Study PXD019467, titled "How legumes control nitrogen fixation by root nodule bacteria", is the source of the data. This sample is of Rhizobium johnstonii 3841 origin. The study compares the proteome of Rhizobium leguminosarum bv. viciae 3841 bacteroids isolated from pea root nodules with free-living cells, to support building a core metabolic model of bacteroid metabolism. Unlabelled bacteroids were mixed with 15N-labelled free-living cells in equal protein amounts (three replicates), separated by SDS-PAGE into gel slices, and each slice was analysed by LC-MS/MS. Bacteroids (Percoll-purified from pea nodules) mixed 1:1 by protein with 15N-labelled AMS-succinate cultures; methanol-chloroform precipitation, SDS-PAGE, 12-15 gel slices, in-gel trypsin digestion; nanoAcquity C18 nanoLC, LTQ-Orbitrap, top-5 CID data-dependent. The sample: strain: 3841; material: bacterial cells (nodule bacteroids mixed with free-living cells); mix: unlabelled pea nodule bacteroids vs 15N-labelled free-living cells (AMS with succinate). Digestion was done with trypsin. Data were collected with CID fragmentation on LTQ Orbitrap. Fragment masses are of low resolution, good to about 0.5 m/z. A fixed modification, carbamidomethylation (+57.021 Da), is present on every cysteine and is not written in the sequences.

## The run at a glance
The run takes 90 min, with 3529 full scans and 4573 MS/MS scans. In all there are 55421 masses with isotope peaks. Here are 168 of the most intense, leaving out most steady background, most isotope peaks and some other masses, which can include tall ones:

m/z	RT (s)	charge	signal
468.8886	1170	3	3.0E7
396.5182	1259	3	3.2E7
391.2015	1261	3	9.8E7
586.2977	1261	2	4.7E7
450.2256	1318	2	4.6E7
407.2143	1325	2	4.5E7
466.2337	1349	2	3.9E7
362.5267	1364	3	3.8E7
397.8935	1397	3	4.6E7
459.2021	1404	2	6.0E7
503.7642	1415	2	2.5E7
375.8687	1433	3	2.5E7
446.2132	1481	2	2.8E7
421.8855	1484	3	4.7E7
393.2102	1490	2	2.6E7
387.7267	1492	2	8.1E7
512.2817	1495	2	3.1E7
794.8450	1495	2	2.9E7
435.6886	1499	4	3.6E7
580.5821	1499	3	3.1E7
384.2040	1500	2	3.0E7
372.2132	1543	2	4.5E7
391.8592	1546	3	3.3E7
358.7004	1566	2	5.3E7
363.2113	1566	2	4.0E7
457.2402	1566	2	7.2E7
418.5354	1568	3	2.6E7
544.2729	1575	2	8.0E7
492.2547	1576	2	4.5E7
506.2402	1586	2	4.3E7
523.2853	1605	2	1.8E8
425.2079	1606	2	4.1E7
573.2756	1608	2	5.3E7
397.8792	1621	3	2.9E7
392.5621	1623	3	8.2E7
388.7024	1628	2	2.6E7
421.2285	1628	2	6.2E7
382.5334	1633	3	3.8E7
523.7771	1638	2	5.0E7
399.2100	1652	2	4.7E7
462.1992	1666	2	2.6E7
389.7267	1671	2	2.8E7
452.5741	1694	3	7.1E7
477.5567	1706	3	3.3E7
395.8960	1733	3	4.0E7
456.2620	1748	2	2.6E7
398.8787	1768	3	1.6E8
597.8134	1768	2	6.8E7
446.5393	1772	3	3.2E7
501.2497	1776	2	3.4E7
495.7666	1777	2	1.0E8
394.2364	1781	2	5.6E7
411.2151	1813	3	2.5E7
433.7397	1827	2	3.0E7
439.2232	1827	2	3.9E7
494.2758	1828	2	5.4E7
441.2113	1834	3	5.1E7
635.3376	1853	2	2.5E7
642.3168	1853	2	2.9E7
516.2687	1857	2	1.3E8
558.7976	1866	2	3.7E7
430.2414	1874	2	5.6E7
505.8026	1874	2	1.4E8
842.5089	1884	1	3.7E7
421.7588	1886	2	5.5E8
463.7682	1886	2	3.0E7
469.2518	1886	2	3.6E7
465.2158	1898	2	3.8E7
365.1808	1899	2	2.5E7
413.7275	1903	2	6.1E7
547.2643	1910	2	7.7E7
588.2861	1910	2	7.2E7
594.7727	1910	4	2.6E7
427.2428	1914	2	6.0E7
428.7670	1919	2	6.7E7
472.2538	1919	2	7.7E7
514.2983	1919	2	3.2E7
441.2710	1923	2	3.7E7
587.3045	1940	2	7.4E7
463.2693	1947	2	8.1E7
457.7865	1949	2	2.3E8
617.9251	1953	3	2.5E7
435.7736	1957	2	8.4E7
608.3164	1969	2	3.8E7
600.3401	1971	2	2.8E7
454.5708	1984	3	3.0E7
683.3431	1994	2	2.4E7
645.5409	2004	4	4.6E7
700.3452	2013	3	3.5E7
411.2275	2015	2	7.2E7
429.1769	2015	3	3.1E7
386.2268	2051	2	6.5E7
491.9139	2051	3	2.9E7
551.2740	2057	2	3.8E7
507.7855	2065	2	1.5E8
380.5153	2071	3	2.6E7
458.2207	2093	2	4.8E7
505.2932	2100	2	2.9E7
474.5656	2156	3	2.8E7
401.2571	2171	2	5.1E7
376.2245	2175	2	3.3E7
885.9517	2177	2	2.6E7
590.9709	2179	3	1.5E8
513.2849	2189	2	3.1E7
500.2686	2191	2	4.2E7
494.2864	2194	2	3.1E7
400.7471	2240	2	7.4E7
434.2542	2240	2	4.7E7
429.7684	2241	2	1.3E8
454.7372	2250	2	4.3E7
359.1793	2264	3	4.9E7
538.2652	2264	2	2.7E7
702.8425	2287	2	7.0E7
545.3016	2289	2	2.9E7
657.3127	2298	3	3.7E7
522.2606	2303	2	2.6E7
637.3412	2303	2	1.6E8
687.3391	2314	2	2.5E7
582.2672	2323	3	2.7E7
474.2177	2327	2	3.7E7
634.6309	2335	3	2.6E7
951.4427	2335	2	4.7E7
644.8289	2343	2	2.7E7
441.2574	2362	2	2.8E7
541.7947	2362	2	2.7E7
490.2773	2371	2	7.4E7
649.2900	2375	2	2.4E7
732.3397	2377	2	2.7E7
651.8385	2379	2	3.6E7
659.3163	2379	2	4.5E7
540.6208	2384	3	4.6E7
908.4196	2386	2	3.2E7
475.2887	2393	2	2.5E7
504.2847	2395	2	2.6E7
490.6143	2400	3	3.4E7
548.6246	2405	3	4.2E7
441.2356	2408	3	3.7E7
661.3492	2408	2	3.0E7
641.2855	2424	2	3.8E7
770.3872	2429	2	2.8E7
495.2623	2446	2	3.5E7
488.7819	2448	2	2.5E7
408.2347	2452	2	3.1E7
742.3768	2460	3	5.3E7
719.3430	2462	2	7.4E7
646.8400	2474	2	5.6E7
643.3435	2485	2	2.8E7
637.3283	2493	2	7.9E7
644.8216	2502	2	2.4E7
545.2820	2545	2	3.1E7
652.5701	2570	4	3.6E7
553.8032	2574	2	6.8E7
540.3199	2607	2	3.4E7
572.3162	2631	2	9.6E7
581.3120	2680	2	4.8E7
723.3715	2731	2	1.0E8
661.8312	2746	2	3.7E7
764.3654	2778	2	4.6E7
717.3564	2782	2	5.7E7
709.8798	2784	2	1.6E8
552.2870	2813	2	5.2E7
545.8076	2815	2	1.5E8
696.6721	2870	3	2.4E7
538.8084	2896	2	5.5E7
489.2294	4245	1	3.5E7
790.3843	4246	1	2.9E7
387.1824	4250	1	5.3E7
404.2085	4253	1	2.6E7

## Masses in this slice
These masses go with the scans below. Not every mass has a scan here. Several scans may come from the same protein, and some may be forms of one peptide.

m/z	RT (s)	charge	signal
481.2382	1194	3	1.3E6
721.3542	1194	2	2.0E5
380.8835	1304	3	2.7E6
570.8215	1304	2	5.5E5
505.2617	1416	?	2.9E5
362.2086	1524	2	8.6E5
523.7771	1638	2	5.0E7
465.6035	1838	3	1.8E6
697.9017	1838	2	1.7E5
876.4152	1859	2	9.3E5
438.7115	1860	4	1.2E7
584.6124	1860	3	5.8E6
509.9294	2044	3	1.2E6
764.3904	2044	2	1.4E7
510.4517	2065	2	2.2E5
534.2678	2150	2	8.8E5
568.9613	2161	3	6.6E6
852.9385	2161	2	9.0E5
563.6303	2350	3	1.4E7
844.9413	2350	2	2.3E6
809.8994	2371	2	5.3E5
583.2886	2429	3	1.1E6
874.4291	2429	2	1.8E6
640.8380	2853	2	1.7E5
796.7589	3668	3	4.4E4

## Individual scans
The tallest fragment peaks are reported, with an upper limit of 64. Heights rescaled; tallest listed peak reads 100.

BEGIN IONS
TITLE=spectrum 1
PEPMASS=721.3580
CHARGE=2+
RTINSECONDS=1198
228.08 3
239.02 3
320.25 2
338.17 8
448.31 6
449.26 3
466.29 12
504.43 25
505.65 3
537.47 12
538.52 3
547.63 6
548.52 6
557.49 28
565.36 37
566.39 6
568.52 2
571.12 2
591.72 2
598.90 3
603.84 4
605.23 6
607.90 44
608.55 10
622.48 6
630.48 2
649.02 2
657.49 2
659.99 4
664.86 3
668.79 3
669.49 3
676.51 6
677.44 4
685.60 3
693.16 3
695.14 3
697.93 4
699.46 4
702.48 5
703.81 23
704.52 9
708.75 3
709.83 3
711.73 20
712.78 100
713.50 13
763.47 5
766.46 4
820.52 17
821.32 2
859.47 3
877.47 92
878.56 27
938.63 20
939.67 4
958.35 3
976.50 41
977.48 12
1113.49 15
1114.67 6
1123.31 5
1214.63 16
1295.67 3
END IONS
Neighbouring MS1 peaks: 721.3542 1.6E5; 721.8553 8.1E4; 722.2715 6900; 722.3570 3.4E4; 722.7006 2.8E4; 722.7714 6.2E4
Candidate: NITHVGGSGDGQTAK (very strong, 99%)
Assigned peaks: {"b2": 228.08, "b4-18": 448.31, "b4": 466.29, "y5": 504.43, "a5": 537.47, "y12^2": 557.49, "b5": 565.36, "b5 iso1": 566.39, "b6-17": 605.23, "y13^2": 607.90, "b6": 622.48, "y7": 676.51, "precursor-18^2": 712.78, "y8": 763.47, "b8": 766.46, "y9": 820.52, "y10-18": 859.47, "y10": 877.47, "y10 iso1": 878.56, "b10": 938.63, "b10 iso1": 939.67, "y11": 976.50, "y12": 1113.49, "y12 iso1": 1114.67, "y13": 1214.63, "b14": 1295.67}

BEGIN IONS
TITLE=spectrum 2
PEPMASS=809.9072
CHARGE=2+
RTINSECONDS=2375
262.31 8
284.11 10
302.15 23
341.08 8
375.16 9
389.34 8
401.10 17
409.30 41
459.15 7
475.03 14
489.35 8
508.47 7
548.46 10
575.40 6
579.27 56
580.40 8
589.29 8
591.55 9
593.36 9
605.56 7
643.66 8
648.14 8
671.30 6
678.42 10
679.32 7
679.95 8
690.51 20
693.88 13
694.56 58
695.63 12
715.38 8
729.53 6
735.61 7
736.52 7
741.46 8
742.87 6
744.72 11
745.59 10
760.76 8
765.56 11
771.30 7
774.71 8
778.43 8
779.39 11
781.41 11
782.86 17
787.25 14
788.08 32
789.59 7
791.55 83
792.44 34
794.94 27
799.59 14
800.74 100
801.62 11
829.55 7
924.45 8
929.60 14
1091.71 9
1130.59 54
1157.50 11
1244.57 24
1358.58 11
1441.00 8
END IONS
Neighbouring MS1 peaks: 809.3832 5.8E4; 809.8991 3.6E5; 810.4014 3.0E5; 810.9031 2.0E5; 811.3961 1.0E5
Candidate: FINNPDEVVEDTVK (very strong, 99%)
Assigned peaks: {"b3": 375.16, "b4": 489.35, "y9-18^2": 508.47, "y12^2": 679.95, "y6": 690.51, "y13^2": 736.52, "y7-18": 771.30, "y7": 789.59, "precursor-18^2": 800.74, "b8": 929.60, "y10": 1130.59, "b10": 1157.50, "y11": 1244.57, "y12": 1358.58}

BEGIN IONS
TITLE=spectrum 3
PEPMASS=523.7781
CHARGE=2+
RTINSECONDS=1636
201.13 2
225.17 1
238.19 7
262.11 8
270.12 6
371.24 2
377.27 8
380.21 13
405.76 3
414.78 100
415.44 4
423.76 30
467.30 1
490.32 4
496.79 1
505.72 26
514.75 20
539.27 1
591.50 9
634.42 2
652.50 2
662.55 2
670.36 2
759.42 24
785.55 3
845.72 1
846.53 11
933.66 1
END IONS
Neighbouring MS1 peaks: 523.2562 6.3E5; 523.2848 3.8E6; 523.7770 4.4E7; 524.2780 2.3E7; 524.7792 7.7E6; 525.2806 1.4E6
Candidate: not identified

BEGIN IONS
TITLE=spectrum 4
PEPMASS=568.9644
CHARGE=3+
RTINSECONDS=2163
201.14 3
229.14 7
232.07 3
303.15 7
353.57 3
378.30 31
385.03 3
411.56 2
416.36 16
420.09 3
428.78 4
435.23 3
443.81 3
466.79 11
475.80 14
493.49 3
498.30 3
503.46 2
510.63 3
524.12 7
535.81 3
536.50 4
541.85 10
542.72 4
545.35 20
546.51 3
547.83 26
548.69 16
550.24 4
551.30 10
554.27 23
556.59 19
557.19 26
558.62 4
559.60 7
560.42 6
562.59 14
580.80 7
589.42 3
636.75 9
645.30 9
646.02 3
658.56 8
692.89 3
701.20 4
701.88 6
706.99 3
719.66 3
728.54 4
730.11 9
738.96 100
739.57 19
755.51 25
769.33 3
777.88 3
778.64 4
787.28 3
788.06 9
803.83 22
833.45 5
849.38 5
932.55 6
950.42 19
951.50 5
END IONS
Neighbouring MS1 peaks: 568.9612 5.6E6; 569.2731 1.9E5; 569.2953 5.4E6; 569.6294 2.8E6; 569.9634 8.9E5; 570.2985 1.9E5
Candidate: VEGM(+15.99)RPYTPLELAGR (very strong, 99%)
Assigned peaks: {"a2": 201.14, "b2": 229.14, "y2": 232.07, "y3": 303.15, "y7^2": 378.30, "y4": 416.36, "y8^2": 428.78, "b8-18^2": 466.79, "b8^2": 475.80, "y5": 545.35, "y5 iso1": 546.51, "b10^2": 580.80, "b5": 589.42, "b11^2": 645.30, "y6": 658.56, "y13-18^2": 730.11, "y13^2": 738.96, "y7": 755.51, "y14^2": 803.83, "b7": 849.38, "b8": 950.42, "b8 iso1": 951.50}

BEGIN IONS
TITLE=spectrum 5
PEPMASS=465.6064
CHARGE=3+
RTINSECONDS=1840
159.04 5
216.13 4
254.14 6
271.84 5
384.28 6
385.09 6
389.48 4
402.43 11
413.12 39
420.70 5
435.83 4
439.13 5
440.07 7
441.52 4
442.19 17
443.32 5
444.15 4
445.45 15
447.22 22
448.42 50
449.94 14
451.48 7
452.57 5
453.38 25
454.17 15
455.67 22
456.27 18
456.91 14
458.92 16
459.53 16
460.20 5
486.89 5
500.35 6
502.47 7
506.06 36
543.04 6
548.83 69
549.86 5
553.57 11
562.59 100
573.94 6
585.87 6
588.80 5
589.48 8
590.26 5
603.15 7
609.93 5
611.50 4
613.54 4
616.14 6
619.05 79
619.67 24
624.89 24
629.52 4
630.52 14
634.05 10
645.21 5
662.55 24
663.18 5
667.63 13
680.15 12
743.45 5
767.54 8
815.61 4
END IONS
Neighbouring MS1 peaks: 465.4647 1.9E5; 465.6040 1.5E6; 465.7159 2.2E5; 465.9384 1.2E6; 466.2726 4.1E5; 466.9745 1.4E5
Candidate: ASILDKHQILEK (very strong, 99%)
Assigned peaks: {"b2": 159.04, "b3-18": 254.14, "y6^2": 384.28, "y10^3": 413.12, "y11^3": 442.19, "b8^2": 447.22, "y7^2": 448.42, "b5": 500.35, "y4": 502.47, "y8^2": 506.06, "y9^2": 562.59, "y10^2": 619.05, "b11^2": 624.89, "y5": 630.52, "y11^2": 662.55, "y6": 767.54}

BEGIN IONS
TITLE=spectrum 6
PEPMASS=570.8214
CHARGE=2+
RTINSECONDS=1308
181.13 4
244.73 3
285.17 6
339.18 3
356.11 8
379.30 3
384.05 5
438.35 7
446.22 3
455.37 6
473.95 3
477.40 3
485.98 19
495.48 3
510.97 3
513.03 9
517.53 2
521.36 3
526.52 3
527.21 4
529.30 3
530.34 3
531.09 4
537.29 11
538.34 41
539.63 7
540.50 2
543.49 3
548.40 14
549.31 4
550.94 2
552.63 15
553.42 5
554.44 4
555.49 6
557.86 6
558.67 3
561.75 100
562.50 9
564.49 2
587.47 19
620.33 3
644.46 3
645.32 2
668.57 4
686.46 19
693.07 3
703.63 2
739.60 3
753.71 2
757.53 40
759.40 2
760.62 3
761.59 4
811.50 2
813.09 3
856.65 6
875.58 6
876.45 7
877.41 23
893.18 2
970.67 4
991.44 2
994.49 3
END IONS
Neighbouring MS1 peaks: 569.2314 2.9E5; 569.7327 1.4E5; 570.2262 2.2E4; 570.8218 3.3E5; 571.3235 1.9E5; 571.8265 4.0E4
Candidate: VANVAVTTHTK (very strong, 99%)
Assigned peaks: {"b3": 285.17, "b5-17": 438.35, "b5": 455.37, "y9^2": 485.98, "b6-17": 537.29, "precursor-18^2": 561.75, "y5": 587.47, "y6": 686.46, "y7": 757.53, "y8": 856.65, "b9-18": 875.58, "y9": 970.67, "b10": 994.49}

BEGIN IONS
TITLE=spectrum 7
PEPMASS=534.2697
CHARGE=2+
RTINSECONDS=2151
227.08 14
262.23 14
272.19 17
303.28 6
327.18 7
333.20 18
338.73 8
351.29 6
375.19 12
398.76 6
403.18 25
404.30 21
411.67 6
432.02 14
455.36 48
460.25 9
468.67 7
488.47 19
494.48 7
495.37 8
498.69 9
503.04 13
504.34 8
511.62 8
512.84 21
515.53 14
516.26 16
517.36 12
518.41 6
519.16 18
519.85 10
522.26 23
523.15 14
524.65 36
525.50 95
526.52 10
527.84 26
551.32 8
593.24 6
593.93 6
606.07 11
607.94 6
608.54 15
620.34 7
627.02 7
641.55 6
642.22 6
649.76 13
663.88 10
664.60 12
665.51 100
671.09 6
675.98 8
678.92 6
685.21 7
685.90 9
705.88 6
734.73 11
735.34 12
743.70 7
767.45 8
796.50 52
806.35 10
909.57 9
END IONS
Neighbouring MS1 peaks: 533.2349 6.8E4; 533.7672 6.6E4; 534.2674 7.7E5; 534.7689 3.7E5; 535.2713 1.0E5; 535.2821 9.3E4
Candidate: SALMGGFAASR (very strong, 99%)
Assigned peaks: {"y2": 262.23, "b3": 272.19, "y3": 333.20, "a4": 375.19, "y8^2": 398.76, "b4": 403.18, "y9^2": 455.36, "b5": 460.25, "precursor-18^2": 525.50, "y5": 551.32, "y6": 608.54, "y7": 665.51, "b8": 735.34, "y8": 796.50, "b9": 806.35, "y9": 909.57}

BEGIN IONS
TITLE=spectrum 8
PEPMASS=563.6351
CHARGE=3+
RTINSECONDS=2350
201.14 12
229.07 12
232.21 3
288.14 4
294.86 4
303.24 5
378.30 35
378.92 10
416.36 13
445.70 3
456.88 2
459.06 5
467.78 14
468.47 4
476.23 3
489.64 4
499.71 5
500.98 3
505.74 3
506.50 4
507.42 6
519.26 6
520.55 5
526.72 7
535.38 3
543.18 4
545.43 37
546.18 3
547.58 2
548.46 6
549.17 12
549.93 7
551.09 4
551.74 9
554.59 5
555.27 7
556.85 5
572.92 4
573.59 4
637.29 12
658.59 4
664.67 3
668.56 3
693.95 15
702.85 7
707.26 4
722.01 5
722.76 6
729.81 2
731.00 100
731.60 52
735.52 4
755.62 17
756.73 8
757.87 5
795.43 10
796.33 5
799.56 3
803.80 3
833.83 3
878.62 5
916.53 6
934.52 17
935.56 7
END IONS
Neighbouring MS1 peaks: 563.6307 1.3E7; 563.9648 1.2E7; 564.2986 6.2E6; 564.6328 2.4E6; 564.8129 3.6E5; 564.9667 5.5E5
Relative to scan 4, this peptide measures about 15.99 Da lighter. Recurring here: that scan's b2, y2, y3, y4, y5, y6, y7 and y7^2. Moved by the same mass, divided by the ion's charge: scan 4's b8 to 934.52, b8^2 to 467.78, b10^2 to 572.92, y13^2 to 731.00, y14^2 to 795.43.
Candidate: VEGMRPYTPLELAGR (very strong, 99%)
Assigned peaks: {"a2": 201.14, "b2": 229.07, "y2": 232.21, "y3": 303.24, "y7^2": 378.30, "y4": 416.36, "b8^2": 467.78, "y5": 545.43, "b10^2": 572.92, "b11^2 or y11^2": 637.29, "y6": 658.59, "y13^2": 731.00, "y7": 755.62, "y7 iso1": 756.73, "y14^2": 795.43, "b8-18": 916.53, "b8": 934.52, "b8 iso1": 935.56}

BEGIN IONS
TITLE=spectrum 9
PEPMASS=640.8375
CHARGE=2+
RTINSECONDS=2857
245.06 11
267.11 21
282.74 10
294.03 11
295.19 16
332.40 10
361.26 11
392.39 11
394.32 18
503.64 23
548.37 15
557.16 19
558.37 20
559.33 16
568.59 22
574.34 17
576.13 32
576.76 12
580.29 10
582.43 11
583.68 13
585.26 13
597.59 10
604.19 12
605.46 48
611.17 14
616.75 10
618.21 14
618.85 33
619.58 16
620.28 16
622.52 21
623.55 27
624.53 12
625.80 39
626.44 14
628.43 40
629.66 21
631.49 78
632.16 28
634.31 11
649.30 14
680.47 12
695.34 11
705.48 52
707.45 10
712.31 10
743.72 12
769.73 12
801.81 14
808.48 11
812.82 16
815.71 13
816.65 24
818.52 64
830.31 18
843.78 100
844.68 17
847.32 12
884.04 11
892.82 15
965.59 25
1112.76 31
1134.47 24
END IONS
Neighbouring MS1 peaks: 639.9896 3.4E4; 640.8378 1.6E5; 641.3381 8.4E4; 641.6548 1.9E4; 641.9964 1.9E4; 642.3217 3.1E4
Candidate: APFFLMQEAVK (very strong, 99%)
Assigned peaks: {"b5-18": 558.37, "y5": 574.34, "y10^2": 605.46, "precursor-18^2": 631.49, "y6": 705.48, "b6": 707.45, "y7": 818.52, "y8": 965.59, "y9": 1112.76, "b10": 1134.47}

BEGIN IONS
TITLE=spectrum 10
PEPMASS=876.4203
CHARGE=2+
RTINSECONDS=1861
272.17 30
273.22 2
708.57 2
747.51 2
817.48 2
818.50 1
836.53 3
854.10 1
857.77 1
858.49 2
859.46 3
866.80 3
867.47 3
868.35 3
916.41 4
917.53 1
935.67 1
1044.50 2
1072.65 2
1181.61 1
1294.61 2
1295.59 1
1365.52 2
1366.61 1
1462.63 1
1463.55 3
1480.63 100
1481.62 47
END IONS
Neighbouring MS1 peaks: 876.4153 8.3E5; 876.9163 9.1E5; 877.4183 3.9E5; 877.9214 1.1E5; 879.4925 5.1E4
Candidate: YSNEWHVQHLADPR (very strong, 99%)
Assigned peaks: {"y2": 272.17, "b6": 817.48, "y7": 836.53, "precursor-18^2": 867.47, "b7": 916.41, "b8": 1044.50, "y9": 1072.65, "b9": 1181.61, "b10": 1294.61, "b10 iso1": 1295.59, "b11": 1365.52, "b11 iso1": 1366.61, "b12-17": 1463.55, "b12": 1480.63, "b12 iso1": 1481.62}

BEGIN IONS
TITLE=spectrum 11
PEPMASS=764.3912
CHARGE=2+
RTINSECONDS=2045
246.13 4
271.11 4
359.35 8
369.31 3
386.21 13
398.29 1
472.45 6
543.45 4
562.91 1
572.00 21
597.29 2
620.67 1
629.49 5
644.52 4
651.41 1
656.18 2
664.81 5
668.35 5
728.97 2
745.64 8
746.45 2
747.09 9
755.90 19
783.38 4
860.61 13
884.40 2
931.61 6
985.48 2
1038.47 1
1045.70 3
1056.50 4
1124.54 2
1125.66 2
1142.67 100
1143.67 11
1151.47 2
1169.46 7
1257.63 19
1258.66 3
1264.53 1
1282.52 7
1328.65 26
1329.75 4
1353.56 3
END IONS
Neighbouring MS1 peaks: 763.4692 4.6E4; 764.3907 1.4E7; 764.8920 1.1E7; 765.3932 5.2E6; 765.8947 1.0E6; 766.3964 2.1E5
Candidate: AQADPNADTTALLAR (very strong, 99%)
Assigned peaks: {"y2": 246.13, "b3": 271.11, "y3": 359.35, "b4-17": 369.31, "b4": 386.21, "y4": 472.45, "y5": 543.45, "y11^2": 572.00, "b6": 597.29, "y12^2": 629.49, "y6": 644.52, "y13^2": 664.81, "b7": 668.35, "y14^2": 728.97, "y7": 745.64, "y7 iso1": 746.45, "b8": 783.38, "y8": 860.61, "b9": 884.40, "y9": 931.61, "b10": 985.48, "b11-18": 1038.47, "y10": 1045.70, "b11": 1056.50, "y11": 1142.67, "y11 iso1": 1143.67, "b12": 1169.46, "y12": 1257.63, "y12 iso1": 1258.66, "b13": 1282.52, "y13": 1328.65, "y13 iso1": 1329.75, "b14": 1353.56}

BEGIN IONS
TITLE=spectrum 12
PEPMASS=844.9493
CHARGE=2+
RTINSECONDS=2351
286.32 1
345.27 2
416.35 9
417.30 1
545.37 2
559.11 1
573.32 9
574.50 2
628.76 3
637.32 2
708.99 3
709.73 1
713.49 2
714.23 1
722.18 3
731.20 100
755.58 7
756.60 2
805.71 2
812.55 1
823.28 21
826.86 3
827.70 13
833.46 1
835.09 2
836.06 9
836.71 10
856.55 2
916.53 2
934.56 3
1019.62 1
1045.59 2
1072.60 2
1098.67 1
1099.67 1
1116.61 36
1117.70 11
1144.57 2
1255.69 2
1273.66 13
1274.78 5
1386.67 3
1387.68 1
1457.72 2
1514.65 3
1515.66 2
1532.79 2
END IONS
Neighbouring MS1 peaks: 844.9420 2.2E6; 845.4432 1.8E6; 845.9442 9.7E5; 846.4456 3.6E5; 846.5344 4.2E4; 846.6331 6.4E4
The same neutral mass as scan 8, in a different charge state and at about the same time. Recurring here: scan 8's b8, y4, y7 and y13^2.
Candidate: VEGMRPYTPLELAGR (very strong, 99%)
Assigned peaks: {"y4": 416.35, "b5": 573.32, "b5 iso1": 574.50, "y13^2": 731.20, "y7": 755.58, "y7 iso1": 756.60, "b7": 833.46, "precursor-18^2": 836.06, "precursor-17^2": 836.71, "y8": 856.55, "b8-18": 916.53, "b8": 934.56, "y10-18": 1098.67, "y10": 1116.61, "y10 iso1": 1117.70, "b10": 1144.57, "b11": 1273.66, "b11 iso1": 1274.78}

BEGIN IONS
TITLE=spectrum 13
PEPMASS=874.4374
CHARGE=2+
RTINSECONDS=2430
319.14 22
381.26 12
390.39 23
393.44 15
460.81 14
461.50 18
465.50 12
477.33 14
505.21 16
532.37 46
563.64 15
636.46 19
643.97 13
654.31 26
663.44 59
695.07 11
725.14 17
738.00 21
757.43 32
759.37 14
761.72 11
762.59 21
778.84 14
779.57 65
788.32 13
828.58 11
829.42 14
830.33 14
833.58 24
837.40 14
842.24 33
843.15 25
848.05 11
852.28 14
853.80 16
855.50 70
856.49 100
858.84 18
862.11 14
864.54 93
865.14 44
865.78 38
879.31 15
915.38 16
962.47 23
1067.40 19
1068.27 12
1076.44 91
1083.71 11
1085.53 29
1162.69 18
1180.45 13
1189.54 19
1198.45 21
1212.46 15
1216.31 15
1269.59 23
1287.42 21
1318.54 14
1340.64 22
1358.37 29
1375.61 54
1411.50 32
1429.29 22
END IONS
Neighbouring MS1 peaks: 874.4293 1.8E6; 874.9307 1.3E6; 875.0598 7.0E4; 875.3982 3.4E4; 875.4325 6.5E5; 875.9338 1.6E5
Candidate: ATTVGEINEAVMAAAN(+0.98)GK (strong, 95%)
Assigned peaks: {"y3": 319.14, "y4": 390.39, "y6": 532.37, "b7-18": 654.31, "y7": 663.44, "y15^2": 738.00, "y8": 762.59, "y16-18^2": 779.57, "y16^2": 788.32, "y9": 833.58, "precursor-18^2": 865.14, "b9": 915.38, "y10": 962.47, "b11-18": 1067.40, "b11-18 iso1": 1068.27, "y11": 1076.44, "b11": 1085.53, "y12": 1189.54, "b12-18": 1198.45, "b13-18": 1269.59, "y13": 1318.54, "b14-18": 1340.64, "y14": 1375.61}

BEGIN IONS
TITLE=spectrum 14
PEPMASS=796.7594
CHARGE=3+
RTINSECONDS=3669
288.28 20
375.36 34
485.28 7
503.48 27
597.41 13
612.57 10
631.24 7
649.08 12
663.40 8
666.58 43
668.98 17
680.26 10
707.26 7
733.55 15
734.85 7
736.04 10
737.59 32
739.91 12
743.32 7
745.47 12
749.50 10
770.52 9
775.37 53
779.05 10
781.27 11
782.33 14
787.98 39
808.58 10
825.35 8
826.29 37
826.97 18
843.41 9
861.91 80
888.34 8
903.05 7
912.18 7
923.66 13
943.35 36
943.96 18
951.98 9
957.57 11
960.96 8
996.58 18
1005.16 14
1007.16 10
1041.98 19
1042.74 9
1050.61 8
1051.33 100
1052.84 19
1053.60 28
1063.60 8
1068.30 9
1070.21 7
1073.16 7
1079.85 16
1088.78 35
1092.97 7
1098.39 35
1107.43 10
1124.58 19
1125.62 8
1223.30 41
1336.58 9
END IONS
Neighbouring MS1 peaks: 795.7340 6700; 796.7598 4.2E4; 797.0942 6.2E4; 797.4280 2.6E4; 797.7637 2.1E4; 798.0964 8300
Candidate: VLALAEDLDIAVIEDAAYQSLR (very strong, 99%)
Assigned peaks: {"y2": 288.28, "y3": 375.36, "y4-18": 485.28, "y4": 503.48, "b6": 597.41, "b12^2": 612.57, "y5": 666.58, "b14^2": 733.55, "y6": 737.59, "b15-18^2 or y14^2": 782.33, "y7": 808.58, "b16^2": 826.29, "b17^2": 861.91, "y8": 923.66, "b18^2": 943.35, "y17^2": 960.96, "y18^2": 996.58, "b20^2": 1051.33, "y9 or y19^2": 1052.84, "b10": 1053.60, "y20-18^2": 1079.85, "y20^2": 1088.78, "b11": 1124.58, "b11 iso1": 1125.62}

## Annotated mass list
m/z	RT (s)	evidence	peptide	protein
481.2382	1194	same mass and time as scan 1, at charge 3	NITHVGGSGDGQTAK	Oxidoreductase (Q1MCP0)
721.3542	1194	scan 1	NITHVGGSGDGQTAK	Oxidoreductase (Q1MCP0)
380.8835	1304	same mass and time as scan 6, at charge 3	VANVAVTTHTK	phnJ
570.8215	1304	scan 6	VANVAVTTHTK	phnJ
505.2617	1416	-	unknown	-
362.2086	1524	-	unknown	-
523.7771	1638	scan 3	unknown	-
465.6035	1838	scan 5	ASILDKHQILEK	fixO1
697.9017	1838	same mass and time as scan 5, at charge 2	ASILDKHQILEK	fixO1
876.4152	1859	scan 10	YSNEWHVQHLADPR	fixO1
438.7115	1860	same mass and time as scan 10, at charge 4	YSNEWHVQHLADPR	fixO1
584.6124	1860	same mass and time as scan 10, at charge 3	YSNEWHVQHLADPR	fixO1
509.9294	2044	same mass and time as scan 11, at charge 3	AQADPNADTTALLAR	fixO1
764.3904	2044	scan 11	AQADPNADTTALLAR	fixO1
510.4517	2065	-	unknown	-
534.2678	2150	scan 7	SALMGGFAASR	Oxidoreductase (Q1MCP0)
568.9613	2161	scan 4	VEGM(+15.99)RPYTPLELAGR	fixO1
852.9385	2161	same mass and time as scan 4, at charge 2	VEGM(+15.99)RPYTPLELAGR	fixO1
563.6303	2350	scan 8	VEGMRPYTPLELAGR	fixO1
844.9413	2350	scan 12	VEGMRPYTPLELAGR	fixO1
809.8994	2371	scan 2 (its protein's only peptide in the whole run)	FINNPDEVVEDTVK	dhaK3 (rests on one peptide)
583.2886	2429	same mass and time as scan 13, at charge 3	ATTVGEINEAVMAAAN(+0.98)GK	gap
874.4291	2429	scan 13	ATTVGEINEAVMAAAN(+0.98)GK	gap
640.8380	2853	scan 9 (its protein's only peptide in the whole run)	APFFLMQEAVK	Short-chain dehydrogenase/reductase (Q1MBF5) (rests on one peptide)
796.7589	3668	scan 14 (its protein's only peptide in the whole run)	VLALAEDLDIAVIEDAAYQSLR	Aminotransferase (Q1MEE0) (rests on one peptide)

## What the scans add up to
- Scans 1 and 7: 2 peptides of Oxidoreductase (RL3800, Q1MCP0). These scans cover residues 155-169 and 202-212 of its 291 residues.
- Scans 4, 5, 8, 10, 11 and 12: 4 peptides of Cytochrome oxidase subunit (fixO1, Q1M7U9). These scans cover residues 2-13, 47-61, 120-133 and 185-199 of its 244 residues.